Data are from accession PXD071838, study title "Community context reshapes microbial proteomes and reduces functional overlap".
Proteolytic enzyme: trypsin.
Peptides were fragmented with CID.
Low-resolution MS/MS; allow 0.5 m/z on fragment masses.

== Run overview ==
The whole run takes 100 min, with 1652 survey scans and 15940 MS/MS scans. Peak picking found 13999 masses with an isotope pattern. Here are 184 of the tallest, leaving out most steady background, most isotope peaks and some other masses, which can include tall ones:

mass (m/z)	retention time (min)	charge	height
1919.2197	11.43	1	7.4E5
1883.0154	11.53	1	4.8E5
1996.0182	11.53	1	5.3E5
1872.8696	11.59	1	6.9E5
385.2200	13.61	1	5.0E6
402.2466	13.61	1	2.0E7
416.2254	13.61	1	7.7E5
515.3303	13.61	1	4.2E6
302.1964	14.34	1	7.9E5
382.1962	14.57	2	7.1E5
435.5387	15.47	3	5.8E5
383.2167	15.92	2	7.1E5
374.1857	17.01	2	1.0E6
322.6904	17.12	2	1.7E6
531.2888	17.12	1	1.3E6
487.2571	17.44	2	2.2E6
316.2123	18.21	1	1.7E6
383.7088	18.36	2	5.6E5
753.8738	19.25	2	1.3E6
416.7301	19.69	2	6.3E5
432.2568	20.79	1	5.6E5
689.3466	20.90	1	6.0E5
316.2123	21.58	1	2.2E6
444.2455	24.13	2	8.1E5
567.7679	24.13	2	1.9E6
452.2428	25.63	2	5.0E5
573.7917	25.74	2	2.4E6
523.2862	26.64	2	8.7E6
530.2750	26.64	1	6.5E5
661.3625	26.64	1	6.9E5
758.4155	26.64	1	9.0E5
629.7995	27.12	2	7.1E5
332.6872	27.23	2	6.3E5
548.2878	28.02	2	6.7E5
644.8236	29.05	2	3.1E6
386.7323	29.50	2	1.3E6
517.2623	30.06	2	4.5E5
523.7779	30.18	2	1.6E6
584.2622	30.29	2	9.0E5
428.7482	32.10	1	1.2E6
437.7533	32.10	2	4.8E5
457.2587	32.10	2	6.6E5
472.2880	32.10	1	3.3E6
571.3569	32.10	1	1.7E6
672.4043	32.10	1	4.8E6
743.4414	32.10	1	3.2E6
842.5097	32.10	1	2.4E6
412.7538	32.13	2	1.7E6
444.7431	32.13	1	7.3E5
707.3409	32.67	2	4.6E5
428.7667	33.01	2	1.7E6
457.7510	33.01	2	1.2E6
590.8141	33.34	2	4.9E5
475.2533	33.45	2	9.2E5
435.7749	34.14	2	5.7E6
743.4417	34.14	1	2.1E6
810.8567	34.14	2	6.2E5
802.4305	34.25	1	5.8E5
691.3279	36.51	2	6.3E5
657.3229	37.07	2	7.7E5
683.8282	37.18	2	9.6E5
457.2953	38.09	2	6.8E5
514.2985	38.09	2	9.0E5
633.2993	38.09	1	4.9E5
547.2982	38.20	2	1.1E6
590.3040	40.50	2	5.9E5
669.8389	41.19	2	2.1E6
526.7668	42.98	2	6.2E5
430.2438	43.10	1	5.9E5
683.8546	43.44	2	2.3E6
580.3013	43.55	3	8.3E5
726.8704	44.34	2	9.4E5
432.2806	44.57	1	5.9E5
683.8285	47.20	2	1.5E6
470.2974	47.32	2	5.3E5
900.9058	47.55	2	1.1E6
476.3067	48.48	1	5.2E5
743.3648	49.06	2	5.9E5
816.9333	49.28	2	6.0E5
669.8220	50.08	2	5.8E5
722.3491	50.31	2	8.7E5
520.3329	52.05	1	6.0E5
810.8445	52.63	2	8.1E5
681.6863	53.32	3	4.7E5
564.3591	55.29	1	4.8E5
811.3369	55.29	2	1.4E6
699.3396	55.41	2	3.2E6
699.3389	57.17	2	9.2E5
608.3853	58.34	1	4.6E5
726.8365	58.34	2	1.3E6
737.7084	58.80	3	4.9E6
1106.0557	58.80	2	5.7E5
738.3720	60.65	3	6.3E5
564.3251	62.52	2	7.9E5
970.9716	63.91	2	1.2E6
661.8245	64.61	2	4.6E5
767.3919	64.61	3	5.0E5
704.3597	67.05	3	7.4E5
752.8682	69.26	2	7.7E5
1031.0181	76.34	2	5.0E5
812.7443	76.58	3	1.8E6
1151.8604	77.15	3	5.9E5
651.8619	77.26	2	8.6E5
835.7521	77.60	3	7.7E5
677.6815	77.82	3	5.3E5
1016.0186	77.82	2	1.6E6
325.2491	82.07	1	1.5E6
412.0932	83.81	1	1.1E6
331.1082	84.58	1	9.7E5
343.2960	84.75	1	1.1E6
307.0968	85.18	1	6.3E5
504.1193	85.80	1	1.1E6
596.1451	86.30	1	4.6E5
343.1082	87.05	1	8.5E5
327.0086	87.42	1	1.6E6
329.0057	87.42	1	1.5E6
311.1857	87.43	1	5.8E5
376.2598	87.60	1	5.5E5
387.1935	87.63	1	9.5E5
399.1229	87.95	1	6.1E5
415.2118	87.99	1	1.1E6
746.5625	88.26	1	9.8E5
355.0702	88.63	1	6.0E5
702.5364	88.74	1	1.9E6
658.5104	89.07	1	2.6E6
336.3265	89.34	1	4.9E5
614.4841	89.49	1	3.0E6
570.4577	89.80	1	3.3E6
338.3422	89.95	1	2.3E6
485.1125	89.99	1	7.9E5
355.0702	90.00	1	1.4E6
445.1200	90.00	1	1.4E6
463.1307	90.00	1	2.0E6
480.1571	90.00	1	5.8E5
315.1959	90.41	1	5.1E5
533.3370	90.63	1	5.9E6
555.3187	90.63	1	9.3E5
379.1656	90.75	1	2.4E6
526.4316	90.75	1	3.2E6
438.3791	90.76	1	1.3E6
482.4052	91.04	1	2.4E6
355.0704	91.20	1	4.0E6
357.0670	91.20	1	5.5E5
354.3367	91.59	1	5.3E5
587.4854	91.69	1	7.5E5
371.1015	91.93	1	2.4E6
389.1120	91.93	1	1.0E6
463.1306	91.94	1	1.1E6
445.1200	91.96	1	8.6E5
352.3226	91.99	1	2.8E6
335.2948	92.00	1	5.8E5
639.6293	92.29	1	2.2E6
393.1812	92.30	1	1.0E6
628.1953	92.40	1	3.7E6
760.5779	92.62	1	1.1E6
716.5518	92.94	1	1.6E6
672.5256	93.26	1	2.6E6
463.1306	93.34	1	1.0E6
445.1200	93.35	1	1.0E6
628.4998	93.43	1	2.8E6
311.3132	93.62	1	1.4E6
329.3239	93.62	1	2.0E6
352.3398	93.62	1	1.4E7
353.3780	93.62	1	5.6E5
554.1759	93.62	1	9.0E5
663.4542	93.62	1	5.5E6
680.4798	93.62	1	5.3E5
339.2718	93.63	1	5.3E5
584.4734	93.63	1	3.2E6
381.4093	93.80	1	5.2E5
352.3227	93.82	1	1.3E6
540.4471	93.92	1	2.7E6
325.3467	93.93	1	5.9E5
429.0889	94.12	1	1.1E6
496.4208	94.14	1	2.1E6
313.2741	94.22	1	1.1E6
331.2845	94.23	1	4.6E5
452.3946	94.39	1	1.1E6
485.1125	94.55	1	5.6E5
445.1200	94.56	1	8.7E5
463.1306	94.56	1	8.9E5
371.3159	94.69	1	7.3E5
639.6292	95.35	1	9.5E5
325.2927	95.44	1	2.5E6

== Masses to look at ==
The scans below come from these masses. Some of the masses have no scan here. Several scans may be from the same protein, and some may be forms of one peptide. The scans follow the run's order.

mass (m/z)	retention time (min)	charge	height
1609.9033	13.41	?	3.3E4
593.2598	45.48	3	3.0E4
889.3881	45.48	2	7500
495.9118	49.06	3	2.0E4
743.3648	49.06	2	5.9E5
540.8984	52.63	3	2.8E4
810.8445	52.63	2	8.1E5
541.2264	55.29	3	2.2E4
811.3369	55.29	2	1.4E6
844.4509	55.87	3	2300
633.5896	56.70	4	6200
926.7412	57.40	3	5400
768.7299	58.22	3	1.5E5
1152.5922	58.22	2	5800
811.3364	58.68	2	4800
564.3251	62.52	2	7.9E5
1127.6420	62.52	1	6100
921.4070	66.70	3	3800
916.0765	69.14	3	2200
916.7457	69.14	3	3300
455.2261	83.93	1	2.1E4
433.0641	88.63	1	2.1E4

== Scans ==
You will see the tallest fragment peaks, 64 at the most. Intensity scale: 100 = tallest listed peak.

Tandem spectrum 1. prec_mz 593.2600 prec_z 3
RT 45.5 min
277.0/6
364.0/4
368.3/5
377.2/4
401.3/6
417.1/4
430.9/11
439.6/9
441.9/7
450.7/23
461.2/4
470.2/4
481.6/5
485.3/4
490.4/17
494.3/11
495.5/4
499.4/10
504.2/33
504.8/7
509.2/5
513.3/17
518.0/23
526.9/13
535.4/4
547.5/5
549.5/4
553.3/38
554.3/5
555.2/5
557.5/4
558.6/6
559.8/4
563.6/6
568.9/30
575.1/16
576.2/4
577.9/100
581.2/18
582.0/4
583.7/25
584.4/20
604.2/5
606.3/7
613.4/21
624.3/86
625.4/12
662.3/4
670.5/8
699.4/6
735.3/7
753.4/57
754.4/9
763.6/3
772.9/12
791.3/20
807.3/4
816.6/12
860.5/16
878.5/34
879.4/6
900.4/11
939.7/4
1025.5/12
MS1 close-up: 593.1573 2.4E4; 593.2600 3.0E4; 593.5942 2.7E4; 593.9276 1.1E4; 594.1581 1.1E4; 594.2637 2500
Fragment ions: b9++ (577.9) | y6+ (624.3) | y7+ (753.4) | y5+ (553.3) | b7+ (878.5) | b8-H2O++ (504.2) | b9-H2O++ (568.9) | y8++ (450.7) | b10++ (613.4) | b6+ (791.3) | b8++ (513.3) | b8+ (1025.5) | y6+ M+1 (625.4) | b14++ (816.6) | b13++ (772.9) | y8+ (900.4) | y9++ (494.3) | b7-H2O++ (430.9) | b7++ (439.6) | y7-H2O+ (735.3) | y6-H2O+ (606.3) | b7+ M+1 (879.4) | b12++ (699.4) | y5+ M+1 (554.3) | b5+ (662.3) | y5-H2O+ (535.4) | y7++ (377.2)
Best hit: RNFEDESFEAN[+0.9840]GFSK, probability 0.95

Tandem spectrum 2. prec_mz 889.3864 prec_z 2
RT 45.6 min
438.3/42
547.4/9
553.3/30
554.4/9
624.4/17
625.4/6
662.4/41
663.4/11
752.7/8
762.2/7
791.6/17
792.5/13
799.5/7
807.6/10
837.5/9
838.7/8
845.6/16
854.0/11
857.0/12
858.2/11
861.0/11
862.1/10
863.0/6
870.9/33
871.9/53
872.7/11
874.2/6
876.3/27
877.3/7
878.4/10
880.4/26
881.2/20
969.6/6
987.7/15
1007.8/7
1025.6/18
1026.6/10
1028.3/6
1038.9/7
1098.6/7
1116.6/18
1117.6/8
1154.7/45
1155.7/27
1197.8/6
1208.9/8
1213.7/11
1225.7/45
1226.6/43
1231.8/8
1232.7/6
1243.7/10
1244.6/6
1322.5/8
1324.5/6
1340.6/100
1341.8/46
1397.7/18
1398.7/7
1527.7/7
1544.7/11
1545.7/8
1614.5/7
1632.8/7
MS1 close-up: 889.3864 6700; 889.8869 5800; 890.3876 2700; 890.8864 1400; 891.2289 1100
The same neutral mass as scan 1, at another charge and at about the same time. Shared peaks include scan 1's b5+, b6+, b7+, b8+, y5+ and y6+.
Fragment ions: b11+ (1340.6) | b11+ M+1 (1341.8) | b9+ (1154.7) | b10+ (1225.7) | b10+ M+1 (1226.6) | y4+ (438.3) | b5+ (662.4) | y5+ (553.3) | b9+ M+1 (1155.7) | precursor-H2O++ (880.4) | b12+ (1397.7) | y10+ (1116.6) | b8+ (1025.6) | b6+ (791.6) | y6+ (624.4) | y9+ (987.7) | y11-H2O+ (1213.7) | b5+ M+1 (663.4) | b13+ (1544.7) | b8+ M+1 (1026.6) | b7+ (878.4) | y5+ M+1 (554.4) | b4+ (547.4) | y10+ M+1 (1117.6) | y11+ (1231.8) | b13+ M+1 (1545.7) | b11-H2O+ (1322.5) | b13-NH3+ (1527.7) | y10-H2O+ (1098.6) | b12+ M+1 (1398.7) | y6+ M+1 (625.4) | y11+ M+1 (1232.7) | y9-H2O+ (969.6)
Best hit: RNFEDESFEAN[+0.9840]GFSK, probability 0.99

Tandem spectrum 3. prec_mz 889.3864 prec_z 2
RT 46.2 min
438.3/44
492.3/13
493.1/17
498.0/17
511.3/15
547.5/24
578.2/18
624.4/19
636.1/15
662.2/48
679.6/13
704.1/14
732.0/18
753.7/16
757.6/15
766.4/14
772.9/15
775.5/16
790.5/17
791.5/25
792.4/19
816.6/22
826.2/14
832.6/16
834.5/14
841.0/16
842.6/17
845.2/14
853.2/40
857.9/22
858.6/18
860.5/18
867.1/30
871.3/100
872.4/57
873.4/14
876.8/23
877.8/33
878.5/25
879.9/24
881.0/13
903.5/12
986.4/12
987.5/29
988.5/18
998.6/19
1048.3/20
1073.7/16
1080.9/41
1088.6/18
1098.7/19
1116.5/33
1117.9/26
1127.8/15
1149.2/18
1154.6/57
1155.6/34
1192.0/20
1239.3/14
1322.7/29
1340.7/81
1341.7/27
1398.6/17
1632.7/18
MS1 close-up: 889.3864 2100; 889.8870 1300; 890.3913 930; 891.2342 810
The same precursor as scan 2. The peaks in common include scan 2's b6+, b7+, b9+, b11+, y4+, y6+, y9+ and y10+.
Fragment ions: b11+ (1340.7) | b9+ (1154.6) | b5+ (662.2) | y4+ (438.3) | b9+ M+1 (1155.6) | y10+ (1116.5) | y9+ (987.5) | b11-H2O+ (1322.7) | b11+ M+1 (1341.7) | b6+ (791.5) | b7+ (878.5) | b4+ (547.5) | b14++ (816.6) | y6+ (624.4) | y10-H2O+ (1098.7) | y9+ M+1 (988.5) | b7-H2O+ (860.5)
Best hit: RNFEDESFEAN[+0.9840]GFSK, probability 0.99

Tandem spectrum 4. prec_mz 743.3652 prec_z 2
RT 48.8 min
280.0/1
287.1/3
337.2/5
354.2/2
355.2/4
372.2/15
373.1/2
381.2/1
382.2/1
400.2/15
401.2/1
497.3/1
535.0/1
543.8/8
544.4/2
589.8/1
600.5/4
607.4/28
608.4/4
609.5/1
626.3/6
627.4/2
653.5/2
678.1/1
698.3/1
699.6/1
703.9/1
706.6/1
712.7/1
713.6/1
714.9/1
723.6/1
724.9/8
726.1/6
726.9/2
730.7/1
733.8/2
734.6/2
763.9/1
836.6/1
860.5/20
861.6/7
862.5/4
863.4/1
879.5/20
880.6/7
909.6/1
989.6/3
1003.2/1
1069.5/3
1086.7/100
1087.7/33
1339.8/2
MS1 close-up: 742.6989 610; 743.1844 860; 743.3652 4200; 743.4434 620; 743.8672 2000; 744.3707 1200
Fragment ions: y10+ (1086.7) | y10+ M+1 (1087.7) | y5+ (607.4) | y8+ (860.5) | b9+ (879.5) | a4+ (372.2) | b4+ (400.2) | y10++ (543.8) | b9+ M+1 (880.6) | b6+ (626.3) | y11++ (600.5) | b3+ (287.1) | y9+ (989.6) | y10-NH3+ (1069.5) | b6+ M+1 (627.4) | b4+ M+1 (401.2)
Best hit: GDNIPEPGVPESFK, probability 0.99

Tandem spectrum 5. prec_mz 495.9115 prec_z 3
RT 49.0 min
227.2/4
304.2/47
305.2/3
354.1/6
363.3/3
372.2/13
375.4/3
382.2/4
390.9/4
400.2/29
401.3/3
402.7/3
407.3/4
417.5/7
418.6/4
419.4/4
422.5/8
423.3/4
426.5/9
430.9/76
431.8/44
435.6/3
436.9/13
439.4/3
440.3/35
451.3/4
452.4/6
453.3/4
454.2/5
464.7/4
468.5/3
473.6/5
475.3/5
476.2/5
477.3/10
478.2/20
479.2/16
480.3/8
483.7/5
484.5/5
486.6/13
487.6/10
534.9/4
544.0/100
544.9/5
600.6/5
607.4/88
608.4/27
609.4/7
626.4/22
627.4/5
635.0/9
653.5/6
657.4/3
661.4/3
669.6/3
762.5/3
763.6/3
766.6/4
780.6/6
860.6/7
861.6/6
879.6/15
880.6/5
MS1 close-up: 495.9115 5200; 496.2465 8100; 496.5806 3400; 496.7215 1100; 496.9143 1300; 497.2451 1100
The same neutral mass as scan 4, in a different charge state and at about the same time. Shared peaks include that scan's b4+, b6+, b9+, y5+, y8+, y10++ and y11++.
Fragment ions: y10++ (544.0) | y5+ (607.4) | y8++ (430.9) | y5++ (304.2) | b9++ (440.3) | b4+ (400.2) | b6+ (626.4) | b9+ (879.6) | y9-H2O++ (486.6) | a4+ (372.2) | y8+ (860.6) | b8+ (780.6) | b6+ M+1 (627.4) | b9+ M+1 (880.6) | y11++ (600.6) | y12++ (657.4) | y3-H2O+ (363.3) | b4+ M+1 (401.3)
Best hit: GDNIPEPGVPESFK, probability 0.99

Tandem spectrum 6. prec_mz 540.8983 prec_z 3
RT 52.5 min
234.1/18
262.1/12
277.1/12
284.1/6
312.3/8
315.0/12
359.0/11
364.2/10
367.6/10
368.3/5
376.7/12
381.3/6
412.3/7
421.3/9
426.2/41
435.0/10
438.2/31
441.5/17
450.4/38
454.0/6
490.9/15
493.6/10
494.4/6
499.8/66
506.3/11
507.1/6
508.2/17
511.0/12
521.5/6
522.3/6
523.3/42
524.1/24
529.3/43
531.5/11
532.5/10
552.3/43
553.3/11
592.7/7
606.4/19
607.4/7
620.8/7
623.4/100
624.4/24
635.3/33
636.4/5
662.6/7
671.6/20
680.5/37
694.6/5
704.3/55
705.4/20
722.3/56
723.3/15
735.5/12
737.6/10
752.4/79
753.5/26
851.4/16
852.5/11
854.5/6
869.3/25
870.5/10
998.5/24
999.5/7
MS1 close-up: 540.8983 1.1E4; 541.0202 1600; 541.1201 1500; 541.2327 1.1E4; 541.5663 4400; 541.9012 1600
Compared with scan 1, the neutral mass is about 157.09 Da lighter. Shared peaks include scan 1's y7++ and y8++. Moved by the same mass, divided by the ion's charge: that scan's b12++ to 620.8 (b11++ here).
Fragment ions: y6+ (623.4) | y7+ (752.4) | b8++ (499.8) | b6+ (722.3) | b6-H2O+ (704.3) | y5+ (552.3) | b7-H2O++ (426.2) | y8++ (450.4) | y12++ (680.5) | b5+ (635.3) | y4+ (438.2) | y7+ M+1 (753.5) | b7+ (869.3) | b8+ (998.5) | y6+ M+1 (624.4) | b6-H2O+ M+1 (705.4) | y2+ or a2+ (234.1) | b7-H2O+ (851.4) | b6+ M+1 (723.3) | b8-H2O++ (490.9) | y7++ (376.7) | b2+ (262.1) | y5+ M+1 (553.3) | b7-H2O+ M+1 (852.5) | b4+ (506.3) | y3-NH3+ (364.2) | y6++ (312.3) | b8+ M+1 (999.5) | b11++ (620.8) | y3+ (381.3) | b5+ M+1 (636.4)
Best hit: NFEDESFEANGFSK, probability 0.99

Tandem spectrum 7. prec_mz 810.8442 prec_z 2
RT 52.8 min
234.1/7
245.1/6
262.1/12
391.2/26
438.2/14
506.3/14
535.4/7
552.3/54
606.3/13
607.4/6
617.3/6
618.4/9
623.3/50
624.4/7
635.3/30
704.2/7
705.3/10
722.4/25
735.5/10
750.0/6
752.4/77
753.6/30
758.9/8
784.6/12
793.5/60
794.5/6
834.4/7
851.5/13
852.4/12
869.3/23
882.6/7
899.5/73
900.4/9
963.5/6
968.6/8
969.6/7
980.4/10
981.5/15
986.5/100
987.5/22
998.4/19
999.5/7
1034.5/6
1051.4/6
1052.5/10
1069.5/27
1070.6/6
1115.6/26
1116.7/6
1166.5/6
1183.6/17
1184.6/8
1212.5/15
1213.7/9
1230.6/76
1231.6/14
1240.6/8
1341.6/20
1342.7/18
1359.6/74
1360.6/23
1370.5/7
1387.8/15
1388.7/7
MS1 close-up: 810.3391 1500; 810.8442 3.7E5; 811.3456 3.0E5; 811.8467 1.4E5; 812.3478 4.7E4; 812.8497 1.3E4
The same neutral mass as scan 6, in a different charge state and at about the same time. The peaks in common include that scan's b5+, b6+, b7+, b8+, y4+, y5+, y6+ and y7+.
Fragment ions: y9+ (986.5) | y7+ (752.4) | y11+ (1230.6) | y12+ (1359.6) | y8+ (899.5) | y5+ (552.3) | y6+ (623.3) | b5+ (635.3) | b9+ (1069.5) | y10+ (1115.6) | b3+ (391.2) | b6+ (722.4) | y12+ M+1 (1360.6) | b7+ (869.3) | y9+ M+1 (987.5) | y12-H2O+ (1341.6) | b8+ (998.4) | y12-H2O+ M+1 (1342.7) | b10+ (1183.6) | y11-H2O+ or a11+ (1212.5) | b8-NH3+ (981.5) | y11+ M+1 (1231.6) | y4+ (438.2) | b4+ (506.3) | y6-NH3+ (606.3) | b7-H2O+ (851.5) | b2+ (262.1) | b8-H2O+ (980.4) | b9-NH3+ (1052.5) | b6-NH3+ (705.3) | y8+ M+1 (900.4) | b10+ M+1 (1184.6) | b11+ (1240.6) | b12-NH3+ (1370.5) | y8-NH3+ (882.6) | y5-NH3+ (535.4) | y6+ M+1 (624.4) | b8+ M+1 (999.5) | y10+ M+1 (1116.7) | b5-H2O+ (617.3) | b2-NH3+ (245.1) | b9+ M+1 (1070.6) | y6-NH3+ M+1 (607.4) | b9-H2O+ (1051.4) | b10-NH3+ (1166.5)
Best hit: NFEDESFEANGFSK, probability 0.99

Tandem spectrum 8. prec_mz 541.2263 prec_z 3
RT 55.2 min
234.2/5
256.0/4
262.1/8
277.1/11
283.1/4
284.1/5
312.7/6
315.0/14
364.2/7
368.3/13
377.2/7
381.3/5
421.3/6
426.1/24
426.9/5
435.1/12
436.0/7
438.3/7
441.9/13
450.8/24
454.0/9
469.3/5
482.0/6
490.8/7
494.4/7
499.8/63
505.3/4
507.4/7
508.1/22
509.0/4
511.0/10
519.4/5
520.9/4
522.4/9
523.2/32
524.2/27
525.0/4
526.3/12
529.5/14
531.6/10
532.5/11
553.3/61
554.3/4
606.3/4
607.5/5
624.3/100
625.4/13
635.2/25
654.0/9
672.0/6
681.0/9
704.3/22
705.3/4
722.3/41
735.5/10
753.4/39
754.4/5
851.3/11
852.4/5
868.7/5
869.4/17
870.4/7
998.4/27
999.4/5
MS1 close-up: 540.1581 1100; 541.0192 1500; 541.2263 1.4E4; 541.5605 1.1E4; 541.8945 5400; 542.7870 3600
Compared with scan 7, the neutral mass is about 0.98 Da heavier. The peaks in common include scan 7's b2+, b5+, b6+, b7+, b8+ and y4+.
Fragment ions: y6+ (624.3) | b8++ (499.8) | y5+ (553.3) | b6+ (722.3) | y7+ (753.4) | b8+ (998.4) | b5+ (635.2) | y8++ (450.8) | b6-H2O+ (704.3) | b7+ (869.4) | y8-H2O++ (441.9) | y7-H2O++ (368.3) | y6+ M+1 (625.4) | b9-H2O++ (526.3) | b7++ (435.1) | y5++ (277.1) | y12++ (681.0) | b2+ (262.1) | y3-NH3+ (364.2) | b7+ M+1 (870.4) | y7++ (377.2) | b8-H2O++ (490.8) | y9++ (494.4) | y4+ (438.3) | y6++ (312.7) | y4-NH3+ (421.3) | y3+ (381.3) | b8+ M+1 (999.4) | y5+ M+1 (554.3) | y6-H2O+ (606.3)
Best hit: NFEDESFEAN[+0.9840]GFSK, probability 0.99

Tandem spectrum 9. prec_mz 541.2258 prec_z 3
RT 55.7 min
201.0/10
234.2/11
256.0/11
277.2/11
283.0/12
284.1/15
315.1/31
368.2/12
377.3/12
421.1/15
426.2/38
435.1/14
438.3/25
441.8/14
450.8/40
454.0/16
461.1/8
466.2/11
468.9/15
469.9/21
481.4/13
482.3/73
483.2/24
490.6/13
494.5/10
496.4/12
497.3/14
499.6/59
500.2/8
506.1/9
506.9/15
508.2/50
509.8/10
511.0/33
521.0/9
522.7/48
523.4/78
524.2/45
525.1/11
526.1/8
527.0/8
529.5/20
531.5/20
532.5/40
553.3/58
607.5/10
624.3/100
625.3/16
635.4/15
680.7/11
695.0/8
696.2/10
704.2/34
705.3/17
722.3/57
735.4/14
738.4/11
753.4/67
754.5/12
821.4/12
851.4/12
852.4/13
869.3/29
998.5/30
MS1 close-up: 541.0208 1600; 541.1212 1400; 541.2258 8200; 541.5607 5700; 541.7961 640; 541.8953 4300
Same precursor as scan 8 and at about the same time. The peaks in common include scan 8's y5+, y5++, y6+, y7+, y7++, y8++, y9++ and y12++.
Fragment ions: y6+ (624.3) | y7+ (753.4) | b8++ (499.6) | y5+ (553.3) | b6+ (722.3) | y8++ (450.8) | b7-H2O++ (426.2) | b6-H2O+ (704.2) | b8+ (998.5) | b7+ (869.3) | y4+ (438.3) | y6+ M+1 (625.3) | b5+ (635.4) | b7++ (435.1) | b7-H2O+ (851.4) | y7++ (377.3) | y12++ (680.7) | y5++ (277.2) | b13++ (738.4) | y2+ or a2+ (234.2) | y9++ (494.5) | b4+ (506.1) | b12++ (695.0)
Best hit: NFEDESFEAN[+0.9840]GFSK, probability 0.99

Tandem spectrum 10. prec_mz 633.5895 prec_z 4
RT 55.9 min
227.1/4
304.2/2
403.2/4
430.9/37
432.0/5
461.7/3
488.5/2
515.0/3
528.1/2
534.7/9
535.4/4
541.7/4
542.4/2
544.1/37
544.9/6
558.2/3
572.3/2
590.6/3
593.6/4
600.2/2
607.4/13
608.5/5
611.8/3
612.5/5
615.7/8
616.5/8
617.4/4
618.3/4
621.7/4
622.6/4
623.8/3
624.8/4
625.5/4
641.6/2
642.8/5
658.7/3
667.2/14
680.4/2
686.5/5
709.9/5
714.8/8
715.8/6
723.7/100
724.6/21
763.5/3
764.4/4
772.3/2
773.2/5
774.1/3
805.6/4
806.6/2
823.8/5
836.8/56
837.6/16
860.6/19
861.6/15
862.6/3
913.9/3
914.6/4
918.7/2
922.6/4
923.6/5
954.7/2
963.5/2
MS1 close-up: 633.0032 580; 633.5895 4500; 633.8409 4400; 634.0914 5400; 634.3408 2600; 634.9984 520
Compared with scan 4, the neutral mass is about 1045.61 Da heavier. Recurring here: that scan's y5+, y8+ and y10++.
Fragment ions: b13++ (723.7) | b15++ (836.8) | y10++ (544.1) | y8++ (430.9) | y8+ (860.6) | b12++ (667.2) | y5+ (607.4) | y5+ M+1 (608.5)
Best hit: VKTYEAIIKGDNIPEPGVPESFK, probability 0.99

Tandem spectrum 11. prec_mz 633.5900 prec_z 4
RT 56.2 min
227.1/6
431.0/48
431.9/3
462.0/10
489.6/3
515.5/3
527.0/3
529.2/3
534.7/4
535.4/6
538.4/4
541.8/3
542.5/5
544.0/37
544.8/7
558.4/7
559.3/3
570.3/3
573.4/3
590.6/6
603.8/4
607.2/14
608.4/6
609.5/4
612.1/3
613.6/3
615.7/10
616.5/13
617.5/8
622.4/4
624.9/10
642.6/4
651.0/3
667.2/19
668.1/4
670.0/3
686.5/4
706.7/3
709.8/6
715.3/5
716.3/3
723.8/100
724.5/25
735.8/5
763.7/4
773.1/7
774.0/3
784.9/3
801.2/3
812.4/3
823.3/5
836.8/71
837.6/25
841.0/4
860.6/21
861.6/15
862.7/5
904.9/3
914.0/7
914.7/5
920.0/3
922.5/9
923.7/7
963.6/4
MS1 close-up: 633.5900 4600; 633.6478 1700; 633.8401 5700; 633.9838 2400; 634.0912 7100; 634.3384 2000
Same precursor as scan 10 and at about the same time. Shared peaks include that scan's b12++, b13++, b15++, y5+, y8+, y8++ and y10++.
Fragment ions: b13++ (723.8) | b15++ (836.8) | y8++ (431.0) | y10++ (544.0) | y8+ (860.6) | b12++ (667.2) | y5+ (607.2) | y5+ M+1 (608.4)
Best hit: VKTYEAIIKGDNIPEPGVPESFK, probability 0.90

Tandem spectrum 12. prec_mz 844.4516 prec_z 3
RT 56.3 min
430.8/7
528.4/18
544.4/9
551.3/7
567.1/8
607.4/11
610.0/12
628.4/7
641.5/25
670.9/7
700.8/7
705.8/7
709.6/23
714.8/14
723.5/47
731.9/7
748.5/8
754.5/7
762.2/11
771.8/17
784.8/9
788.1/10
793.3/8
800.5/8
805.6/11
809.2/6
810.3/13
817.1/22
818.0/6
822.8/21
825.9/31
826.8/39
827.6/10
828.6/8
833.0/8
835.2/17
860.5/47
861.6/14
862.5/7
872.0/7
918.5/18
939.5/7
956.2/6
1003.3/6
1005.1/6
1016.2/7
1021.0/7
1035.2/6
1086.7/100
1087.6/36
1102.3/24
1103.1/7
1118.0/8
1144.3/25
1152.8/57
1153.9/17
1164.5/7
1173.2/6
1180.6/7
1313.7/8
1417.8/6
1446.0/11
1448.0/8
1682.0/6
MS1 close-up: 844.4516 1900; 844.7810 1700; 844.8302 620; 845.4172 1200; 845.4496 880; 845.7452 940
Same neutral mass as scan 11, at another charge and at about the same time. Recurring here: scan 11's b13++, y5+, y8+ and y8++.
Fragment ions: y10+ (1086.7) | y21++ (1152.8) | y8+ (860.5) | b13++ (723.5) | y10+ M+1 (1087.6) | y20++ (1102.3) | b8+ (918.5) | y8+ M+1 (861.6) | b13-H2O++ or y13++ (714.8) | b11++ (610.0) | b13+ (1446.0) | b7+ (805.6) | y5+ (607.4) | y12+ (1313.7) | y8++ (430.8) | y18++ (956.2)
Best hit: VKTYEAIIKGDNIPEPGVPESFK, probability 0.99

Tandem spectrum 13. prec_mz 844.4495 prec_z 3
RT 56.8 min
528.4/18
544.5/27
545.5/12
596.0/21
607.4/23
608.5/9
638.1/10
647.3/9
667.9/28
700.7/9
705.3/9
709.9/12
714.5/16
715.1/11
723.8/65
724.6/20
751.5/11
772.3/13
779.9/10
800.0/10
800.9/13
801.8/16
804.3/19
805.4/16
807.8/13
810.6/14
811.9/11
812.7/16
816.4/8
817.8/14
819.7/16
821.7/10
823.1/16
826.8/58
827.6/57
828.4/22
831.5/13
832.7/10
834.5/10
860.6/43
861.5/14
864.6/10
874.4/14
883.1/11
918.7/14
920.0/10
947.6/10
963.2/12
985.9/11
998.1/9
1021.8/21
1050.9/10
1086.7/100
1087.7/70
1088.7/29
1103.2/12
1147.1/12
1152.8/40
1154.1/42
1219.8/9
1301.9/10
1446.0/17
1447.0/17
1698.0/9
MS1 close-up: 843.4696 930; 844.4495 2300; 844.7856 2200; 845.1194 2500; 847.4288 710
The same neutral mass as scan 10, at another charge. Shared peaks include that scan's b13++, y5+ and y8+.
Fragment ions: y10+ (1086.7) | y10+ M+1 (1087.7) | b13++ (723.8) | y8+ (860.6) | y21++ (1152.8) | y5+ (607.4) | b13+ (1446.0) | b13+ M+1 (1447.0) | y8+ M+1 (861.5) | b8+ (918.7) | y15++ (807.8) | b14++ (772.3) | b18++ (963.2) | y18+++ (638.1) | y5+ M+1 (608.5)
Best hit: VKTYEAIIKGDNIPEPGVPESFK, probability 0.90

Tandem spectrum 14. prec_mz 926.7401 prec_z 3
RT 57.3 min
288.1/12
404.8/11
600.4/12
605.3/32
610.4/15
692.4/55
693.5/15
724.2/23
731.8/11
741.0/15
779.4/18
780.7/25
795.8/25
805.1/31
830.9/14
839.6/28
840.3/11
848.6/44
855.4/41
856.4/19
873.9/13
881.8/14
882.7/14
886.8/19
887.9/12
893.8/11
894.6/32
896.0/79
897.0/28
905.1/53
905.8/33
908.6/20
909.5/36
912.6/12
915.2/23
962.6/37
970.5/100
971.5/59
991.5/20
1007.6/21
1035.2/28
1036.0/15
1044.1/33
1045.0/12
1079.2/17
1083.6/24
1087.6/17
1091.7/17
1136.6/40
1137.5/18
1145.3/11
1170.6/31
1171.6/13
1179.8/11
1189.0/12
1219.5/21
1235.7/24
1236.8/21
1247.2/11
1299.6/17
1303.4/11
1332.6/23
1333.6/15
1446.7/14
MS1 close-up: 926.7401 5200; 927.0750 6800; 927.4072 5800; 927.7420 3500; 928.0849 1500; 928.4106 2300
Fragment ions: y8+ (970.5) | b15-H2O++ (896.0) | y8+ M+1 (971.5) | y6+ (692.4) | b15++ (905.1) | b14++ (848.6) | y7+ (855.4) | b16++ (962.6) | b17++ (1044.1) | y5+ (605.3) | y15++ (894.6) | y10+ (1170.6) | b13++ (805.1) | b14-H2O++ (839.6) | y13++ (780.7) | y9+ (1083.6) | b11+ (1332.6) | y12++ (724.2) | b10+ (1219.5) | b8+ (991.5) | y7+ M+1 (856.4) | y11+ (1299.6) | b18++ (1087.6) | b11+ M+1 (1333.6) | y6+ M+1 (693.5) | b10++ (610.4) | y12+ (1446.7) | y10+ M+1 (1171.6) | y2+ (288.1) | b19++ (1145.3)
Best hit: VM[+15.9949]REDNTEVEIM[+15.9949]ESIDYSDSDLR, probability 0.99

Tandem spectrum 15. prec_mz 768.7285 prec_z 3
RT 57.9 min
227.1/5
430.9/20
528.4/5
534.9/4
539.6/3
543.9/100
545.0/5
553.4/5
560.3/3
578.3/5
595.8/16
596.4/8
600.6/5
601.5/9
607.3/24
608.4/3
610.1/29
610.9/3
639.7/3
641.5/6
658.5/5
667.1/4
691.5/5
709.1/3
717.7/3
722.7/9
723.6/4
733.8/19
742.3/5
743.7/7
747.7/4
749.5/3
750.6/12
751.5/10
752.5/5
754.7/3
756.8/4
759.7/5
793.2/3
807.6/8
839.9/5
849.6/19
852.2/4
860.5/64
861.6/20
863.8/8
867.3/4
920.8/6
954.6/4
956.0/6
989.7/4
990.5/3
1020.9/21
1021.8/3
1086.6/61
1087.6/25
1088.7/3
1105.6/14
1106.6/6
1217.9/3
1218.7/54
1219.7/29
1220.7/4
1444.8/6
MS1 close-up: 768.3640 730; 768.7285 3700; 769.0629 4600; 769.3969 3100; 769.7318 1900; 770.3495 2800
Compared with scan 13, this peptide measures about 227.16 Da lighter. Shared peaks include scan 13's y5+, y8+, y10+ and y15++. Shifted by that mass, divided by the ion's charge: scan 13's b8+ to 691.5 (b6+ here), b13+ to 1218.7 (b11+ here), b13++ to 610.1 (b11++ here), b14++ to 658.5 (b12++ here), b18++ to 849.6 (b16++ here).
Fragment ions: y10++ (543.9) | y8+ (860.5) | y10+ (1086.6) | b11+ (1218.7) | b11+ M+1 (1219.7) | b11++ (610.1) | y5+ (607.3) | y19++ (1020.9) | y8+ M+1 (861.6) | y8++ (430.9) | b16++ (849.6) | b10+ (1105.6) | b13++ (722.7) | y15++ (807.6) | b10+ M+1 (1106.6) | y18++ (956.0) | b13+ (1444.8) | b10++ (553.4) | b6+ (691.5) | b5+ (578.3) | b12++ (658.5) | y9+ (989.7) | y10-H2O++ (534.9) | b5-H2O+ (560.3) | y9+ M+1 (990.5) | y5+ M+1 (608.4)
Best hit: TYEAIIKGDNIPEPGVPESFK, probability 0.99

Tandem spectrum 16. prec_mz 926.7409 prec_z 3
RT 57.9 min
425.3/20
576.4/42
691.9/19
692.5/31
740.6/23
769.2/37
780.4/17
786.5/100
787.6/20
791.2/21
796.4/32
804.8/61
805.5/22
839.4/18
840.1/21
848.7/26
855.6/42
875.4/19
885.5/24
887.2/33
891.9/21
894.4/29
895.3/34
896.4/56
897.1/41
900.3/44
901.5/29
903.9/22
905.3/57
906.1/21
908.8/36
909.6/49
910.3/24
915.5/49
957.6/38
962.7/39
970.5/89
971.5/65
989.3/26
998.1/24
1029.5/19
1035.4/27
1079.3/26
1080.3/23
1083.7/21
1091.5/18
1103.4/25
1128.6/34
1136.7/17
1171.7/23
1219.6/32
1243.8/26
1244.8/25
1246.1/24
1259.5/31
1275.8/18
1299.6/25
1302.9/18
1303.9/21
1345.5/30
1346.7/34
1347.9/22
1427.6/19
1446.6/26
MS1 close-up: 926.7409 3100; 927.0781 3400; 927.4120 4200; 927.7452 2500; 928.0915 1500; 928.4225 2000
Same precursor as scan 14. Shared peaks include that scan's b16++, y6+, y7+, y8+, y9+, y11+, y12+ and y13++.
Fragment ions: y8+ (970.5) | y8+ M+1 (971.5) | b13++ (804.8) | b15++ (905.3) | y7+ (855.6) | b16++ (962.7) | b10+ (1219.6) | y6+ (692.5) | b14++ (848.7) | y12+ (1446.6) | y11+ (1299.6) | y15-H2O++ (885.5) | b21++ (1246.1) | b12++ (740.6) | y9+ (1083.7) | b22++ (1302.9) | y13++ (780.4)
Best hit: VM[+15.9949]REDNTEVEIM[+15.9949]ESIDYSDSDLR, probability 0.99

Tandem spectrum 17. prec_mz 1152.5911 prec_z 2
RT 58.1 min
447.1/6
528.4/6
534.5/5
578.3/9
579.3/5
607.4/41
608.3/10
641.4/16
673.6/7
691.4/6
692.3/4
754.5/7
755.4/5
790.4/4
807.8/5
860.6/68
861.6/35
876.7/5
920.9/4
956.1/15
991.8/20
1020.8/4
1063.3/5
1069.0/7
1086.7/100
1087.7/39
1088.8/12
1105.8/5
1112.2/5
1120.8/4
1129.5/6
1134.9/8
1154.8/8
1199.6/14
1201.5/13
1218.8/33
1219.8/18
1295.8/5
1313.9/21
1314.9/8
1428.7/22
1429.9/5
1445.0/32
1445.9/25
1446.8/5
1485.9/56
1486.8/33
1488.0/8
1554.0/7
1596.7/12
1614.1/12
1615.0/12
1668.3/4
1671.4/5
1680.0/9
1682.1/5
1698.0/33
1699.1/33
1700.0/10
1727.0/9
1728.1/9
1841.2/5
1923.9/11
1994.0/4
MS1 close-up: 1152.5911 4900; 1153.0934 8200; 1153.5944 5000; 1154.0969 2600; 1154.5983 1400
Same neutral mass as scan 15, at another charge and at about the same time. The peaks in common include scan 15's b11+, b13+, y5+, y8+, y10+, y15++, y18++ and y19++.
Fragment ions: y10+ (1086.7) | y8+ (860.6) | y14+ (1485.9) | y5+ (607.4) | y10+ M+1 (1087.7) | y8+ M+1 (861.6) | b16+ (1698.0) | b16+ M+1 (1699.1) | y14+ M+1 (1486.8) | b11+ (1218.8) | b13+ (1445.0) | b13+ M+1 (1445.9) | y13+ (1428.7) | y12+ (1313.9) | b9+ (991.8) | b11+ M+1 (1219.8) | y18++ (956.1) | y11+ (1199.6) | y15+ M+1 (1615.0) | y15+ (1614.1) | b18+ (1923.9) | y5+ M+1 (608.3) | y16+ (1727.0) | b16-H2O+ (1680.0) | b5+ (578.3) | y16+ M+1 (1728.1) | y12+ M+1 (1314.9) | b6-H2O+ (673.6) | b6+ (691.4) | b4-H2O+ (447.1) | b8+ (876.7) | y12-H2O+ (1295.8) | y15++ (807.8) | b10+ (1105.8) | b19-NH3+ (1994.0) | y19++ (1020.8) | y17++ (920.9)
Best hit: TYEAIIKGDNIPEPGVPESFK, probability 0.99

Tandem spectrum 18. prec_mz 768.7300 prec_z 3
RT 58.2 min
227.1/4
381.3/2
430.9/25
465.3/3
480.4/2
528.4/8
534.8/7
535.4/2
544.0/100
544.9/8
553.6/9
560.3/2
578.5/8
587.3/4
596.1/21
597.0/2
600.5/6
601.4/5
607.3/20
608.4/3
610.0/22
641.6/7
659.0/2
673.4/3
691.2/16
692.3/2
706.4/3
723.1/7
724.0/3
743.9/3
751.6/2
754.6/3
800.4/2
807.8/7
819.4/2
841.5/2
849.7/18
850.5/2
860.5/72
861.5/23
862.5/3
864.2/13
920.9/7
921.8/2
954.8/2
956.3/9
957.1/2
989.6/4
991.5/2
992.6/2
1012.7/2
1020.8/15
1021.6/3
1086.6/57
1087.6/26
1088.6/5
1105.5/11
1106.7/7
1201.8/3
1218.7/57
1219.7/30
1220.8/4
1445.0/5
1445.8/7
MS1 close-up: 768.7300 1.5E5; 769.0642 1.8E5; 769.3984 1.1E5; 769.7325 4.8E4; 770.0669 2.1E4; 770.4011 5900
Same neutral mass as scan 17, in a different charge state and at about the same time. Recurring here: that scan's b9+, b10+, b11+, y5+, y8+, y10+, y18++ and y19++.
Fragment ions: y10++ (544.0) | y8+ (860.5) | y10+ (1086.6) | b11+ (1218.7) | b11+ M+1 (1219.7) | y8++ (430.9) | y8+ M+1 (861.5) | b11++ (610.0) | y5+ (607.3) | b16++ (849.7) | y19++ (1020.8) | y16++ (864.2) | b10+ (1105.5) | b10++ (553.6) | y18++ (956.3) | b5+ (578.5) | b10+ M+1 (1106.7) | b13++ (723.1) | y10-H2O++ (534.8) | y11++ (600.5) | y9+ (989.6) | y6+ (706.4) | y5+ M+1 (608.4) | b6-H2O+ (673.4) | y14++ (743.9) | b4+ (465.3) | b5-H2O+ (560.3) | y3+ (381.3) | b7+ (819.4) | b9+ (991.5)
Best hit: TYEAIIKGDNIPEPGVPESFK, probability 0.99

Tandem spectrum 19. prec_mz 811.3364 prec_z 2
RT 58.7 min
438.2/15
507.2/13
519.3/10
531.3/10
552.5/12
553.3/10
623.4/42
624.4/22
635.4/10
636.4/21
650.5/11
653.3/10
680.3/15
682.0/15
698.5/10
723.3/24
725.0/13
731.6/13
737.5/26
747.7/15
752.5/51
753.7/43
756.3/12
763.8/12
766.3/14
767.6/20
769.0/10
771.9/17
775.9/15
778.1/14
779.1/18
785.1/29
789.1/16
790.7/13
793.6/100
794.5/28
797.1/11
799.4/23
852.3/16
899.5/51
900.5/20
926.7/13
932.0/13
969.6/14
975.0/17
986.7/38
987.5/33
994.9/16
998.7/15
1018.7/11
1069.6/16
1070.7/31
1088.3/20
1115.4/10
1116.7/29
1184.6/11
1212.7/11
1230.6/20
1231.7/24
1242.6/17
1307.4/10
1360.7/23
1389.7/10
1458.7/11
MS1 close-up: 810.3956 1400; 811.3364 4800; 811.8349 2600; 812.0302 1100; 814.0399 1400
Compared with scan 7, this peptide measures about 0.98 Da heavier. Shared peaks include that scan's y4+, y5+, y6+, y7+, y8+, y9+ and y11+.
Fragment ions: y7+ (752.5) | y8+ (899.5) | y6+ (623.4) | y9+ (986.7) | b9+ (1070.7) | b6+ (723.3) | y6+ M+1 (624.4) | b5+ (636.4) | y8+ M+1 (900.5) | y11+ (1230.6) | b7-H2O+ (852.3) | y4+ (438.2) | b4+ (507.2) | y5+ (552.5) | b13-NH3+ (1458.7) | b10+ (1184.6)
Best hit: N[+0.9840]FEDESFEANGFSK, probability 0.90; or NFEDESFEAN[+0.9840]GFSK, probability 0.10

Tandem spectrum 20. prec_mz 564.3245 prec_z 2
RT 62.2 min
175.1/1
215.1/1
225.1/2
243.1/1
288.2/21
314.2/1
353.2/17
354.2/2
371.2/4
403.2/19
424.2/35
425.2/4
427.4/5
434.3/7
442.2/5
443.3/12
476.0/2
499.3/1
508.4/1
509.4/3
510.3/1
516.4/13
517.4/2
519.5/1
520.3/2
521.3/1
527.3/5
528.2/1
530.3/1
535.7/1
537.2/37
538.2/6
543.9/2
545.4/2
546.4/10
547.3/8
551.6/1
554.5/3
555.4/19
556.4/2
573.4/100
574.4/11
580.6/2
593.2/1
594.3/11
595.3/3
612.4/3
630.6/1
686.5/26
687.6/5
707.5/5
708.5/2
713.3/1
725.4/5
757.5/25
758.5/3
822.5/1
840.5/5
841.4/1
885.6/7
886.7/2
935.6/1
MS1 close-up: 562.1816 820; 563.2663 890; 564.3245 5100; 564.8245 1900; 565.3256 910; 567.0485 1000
Fragment ions: y5+ (573.4) | b5-H2O+ (537.2) | b4-H2O+ (424.2) | y6+ (686.5) | y7+ (757.5) | y2+ (288.2) | y3+ (403.2) | b3-H2O+ (353.2) | y4+ (516.4) | y8++ (443.3) | y5+ M+1 (574.4) | b6-H2O+ (594.3) | y8+ (885.6) | y8-H2O++ (434.3) | b4+ (442.2) | b7+ (725.4) | b7-H2O+ (707.5) | y6+ M+1 (687.6) | b8+ (840.5) | a5+ (527.3) | b3+ (371.2) | y7+ M+1 (758.5) | b6+ (612.4) | b2-H2O+ (225.1) | y8+ M+1 (886.7) | y4+ M+1 (517.4) | b8+ M+1 (841.4)
Best hit: ELQALGLDIR, probability 0.99

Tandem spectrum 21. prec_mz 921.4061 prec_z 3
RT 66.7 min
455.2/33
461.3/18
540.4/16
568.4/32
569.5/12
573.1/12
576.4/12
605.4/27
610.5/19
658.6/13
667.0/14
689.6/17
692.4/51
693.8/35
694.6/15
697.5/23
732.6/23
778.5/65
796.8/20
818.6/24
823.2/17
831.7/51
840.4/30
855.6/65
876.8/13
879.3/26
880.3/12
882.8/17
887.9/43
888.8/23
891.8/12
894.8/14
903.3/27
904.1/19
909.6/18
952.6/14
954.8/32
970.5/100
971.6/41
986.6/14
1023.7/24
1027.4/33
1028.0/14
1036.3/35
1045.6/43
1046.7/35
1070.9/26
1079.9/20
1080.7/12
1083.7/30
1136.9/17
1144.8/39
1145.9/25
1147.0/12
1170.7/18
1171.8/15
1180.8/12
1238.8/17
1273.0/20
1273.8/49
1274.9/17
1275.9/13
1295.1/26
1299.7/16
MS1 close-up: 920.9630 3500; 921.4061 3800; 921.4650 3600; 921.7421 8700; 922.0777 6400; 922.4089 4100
Against scan 14, the neutral mass is about 16.00 Da lighter. Recurring here: that scan's b10++, y5+, y6+, y7+, y8+, y9+, y10+ and y11+. Moved by the same mass, divided by the ion's charge: scan 14's b14++ to 840.4, b16++ to 954.8, b17++ to 1036.3.
Fragment ions: y8+ (970.5) | y7+ (855.6) | y6+ (692.4) | y8+ M+1 (971.6) | b17++ (1036.3) | b16++ (954.8) | y9+ (1083.7) | b14++ (840.4) | y5+ (605.4) | b12++ (732.6) | b10++ (610.5) | y10+ (1170.7) | y11+ (1299.7) | y10+ M+1 (1171.8) | b11++ (667.0) | y20++ or b20++ (1180.8)
Best hit: VM[+15.9949]REDNTEVEIMESIDYSDSDLR, probability 0.50; or VMREDNTEVEIM[+15.9949]ESIDYSDSDLR, probability 0.45

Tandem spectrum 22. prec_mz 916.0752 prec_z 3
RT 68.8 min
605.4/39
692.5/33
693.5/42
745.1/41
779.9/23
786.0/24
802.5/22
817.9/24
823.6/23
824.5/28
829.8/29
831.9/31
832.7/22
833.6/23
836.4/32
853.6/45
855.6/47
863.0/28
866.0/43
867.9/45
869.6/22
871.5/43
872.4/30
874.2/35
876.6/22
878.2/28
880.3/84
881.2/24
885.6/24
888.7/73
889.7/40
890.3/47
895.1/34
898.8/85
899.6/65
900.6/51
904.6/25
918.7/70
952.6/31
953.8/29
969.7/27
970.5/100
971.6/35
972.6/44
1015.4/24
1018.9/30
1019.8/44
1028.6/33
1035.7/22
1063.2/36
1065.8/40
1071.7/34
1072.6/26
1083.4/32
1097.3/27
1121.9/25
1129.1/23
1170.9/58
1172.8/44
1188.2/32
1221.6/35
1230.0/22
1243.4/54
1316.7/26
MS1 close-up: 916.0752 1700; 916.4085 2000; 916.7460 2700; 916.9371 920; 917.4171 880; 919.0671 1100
Against scan 14, this peptide measures about 31.99 Da lighter. Shared peaks include scan 14's y5+, y6+, y7+, y8+, y9+ and y10+. Moved by the same mass, divided by the ion's charge: that scan's b18++ to 1071.7, b19++ to 1129.1.
Fragment ions: y8+ (970.5) | y10+ (1170.9) | y7+ (855.6) | b20++ (1172.8) | y5+ (605.4) | y8+ M+1 (971.6) | b18++ (1071.7) | y6+ (692.5) | y9+ (1083.4) | b11+ (1316.7) | b19++ (1129.1) | b14-H2O++ (823.6) | b13-H2O++ (779.9) | b21++ (1230.0)
Best hit: VMREDNTEVEIMESIDYSDSDLR, probability 0.99

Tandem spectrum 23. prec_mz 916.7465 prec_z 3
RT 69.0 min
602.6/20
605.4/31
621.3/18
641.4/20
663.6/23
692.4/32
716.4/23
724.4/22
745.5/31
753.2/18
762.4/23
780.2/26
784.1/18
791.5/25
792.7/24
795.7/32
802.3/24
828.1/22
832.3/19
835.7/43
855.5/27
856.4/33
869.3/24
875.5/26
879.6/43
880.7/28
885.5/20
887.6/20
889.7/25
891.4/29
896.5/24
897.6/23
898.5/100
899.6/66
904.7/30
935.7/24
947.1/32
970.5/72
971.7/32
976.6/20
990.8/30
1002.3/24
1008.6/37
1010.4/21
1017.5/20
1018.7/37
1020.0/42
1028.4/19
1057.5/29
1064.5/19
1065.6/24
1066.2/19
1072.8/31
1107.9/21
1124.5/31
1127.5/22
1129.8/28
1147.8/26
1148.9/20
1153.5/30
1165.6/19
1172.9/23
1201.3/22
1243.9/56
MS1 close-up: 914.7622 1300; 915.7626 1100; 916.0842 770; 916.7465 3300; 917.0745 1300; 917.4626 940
Fragment ions: y8+ (970.5) | y6+ (692.4) | y5+ (605.4) | b6+ (745.5) | b9-NH3+ (1057.5) | y7+ (855.5) | y9-H2O+ (1065.6) | b20++ (1172.9) | b12++ (724.4) | b10++ (602.6) | b17++ (1028.4)
Best hit: VMREDNTEVEIMESIDYSDSDLR with an M+2 precursor, probability 0.75

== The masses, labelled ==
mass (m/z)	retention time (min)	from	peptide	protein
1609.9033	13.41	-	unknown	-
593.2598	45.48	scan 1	RNFEDESFEAN[+0.9840]GFSK	rpoB
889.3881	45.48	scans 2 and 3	RNFEDESFEAN[+0.9840]GFSK	rpoB
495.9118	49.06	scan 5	GDNIPEPGVPESFK	rpoB
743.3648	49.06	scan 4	GDNIPEPGVPESFK	rpoB
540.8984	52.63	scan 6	NFEDESFEANGFSK	rpoB
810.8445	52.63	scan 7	NFEDESFEANGFSK	rpoB
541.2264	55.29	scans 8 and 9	NFEDESFEAN[+0.9840]GFSK	rpoB
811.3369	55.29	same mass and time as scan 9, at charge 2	NFEDESFEAN[+0.9840]GFSK	rpoB
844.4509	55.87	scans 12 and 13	VKTYEAIIKGDNIPEPGVPESFK	rpoB
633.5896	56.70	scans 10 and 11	VKTYEAIIKGDNIPEPGVPESFK	rpoB
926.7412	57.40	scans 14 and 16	VM[+15.9949]REDNTEVEIM[+15.9949]ESIDYSDSDLR	rpoB
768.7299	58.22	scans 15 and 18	TYEAIIKGDNIPEPGVPESFK	rpoB
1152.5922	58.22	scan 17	TYEAIIKGDNIPEPGVPESFK	rpoB
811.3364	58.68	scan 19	N[+0.9840]FEDESFEANGFSK (site uncertain)	rpoB
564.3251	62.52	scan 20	ELQALGLDIR	rpoB
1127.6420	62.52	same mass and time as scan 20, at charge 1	ELQALGLDIR	rpoB
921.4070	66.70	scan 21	VM[+15.9949]REDNTEVEIMESIDYSDSDLR (site uncertain)	rpoB
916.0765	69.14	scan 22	VMREDNTEVEIMESIDYSDSDLR	rpoB
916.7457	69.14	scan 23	VMREDNTEVEIMESIDYSDSDLR with an M+2 precursor (uncertain)	rpoB, if the peptide is right
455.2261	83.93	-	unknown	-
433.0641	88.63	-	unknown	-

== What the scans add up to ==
- Scans 1, 2, 3, 4, 5, 6, 7, 8, 9, 10, 11, 12, 13, 14, 15, 16, 17, 18, 19, 20, 21 and 22: 7 peptides of DNA-directed RNA polymerase subunit beta (rpoB, A0A1M5ZRY5, Butyrivibrio fibrisolvens). These scans cover residues 1169-1191, 1196-1228 and 1237-1251 of its 1289 residues. Scan 23 may belong here too.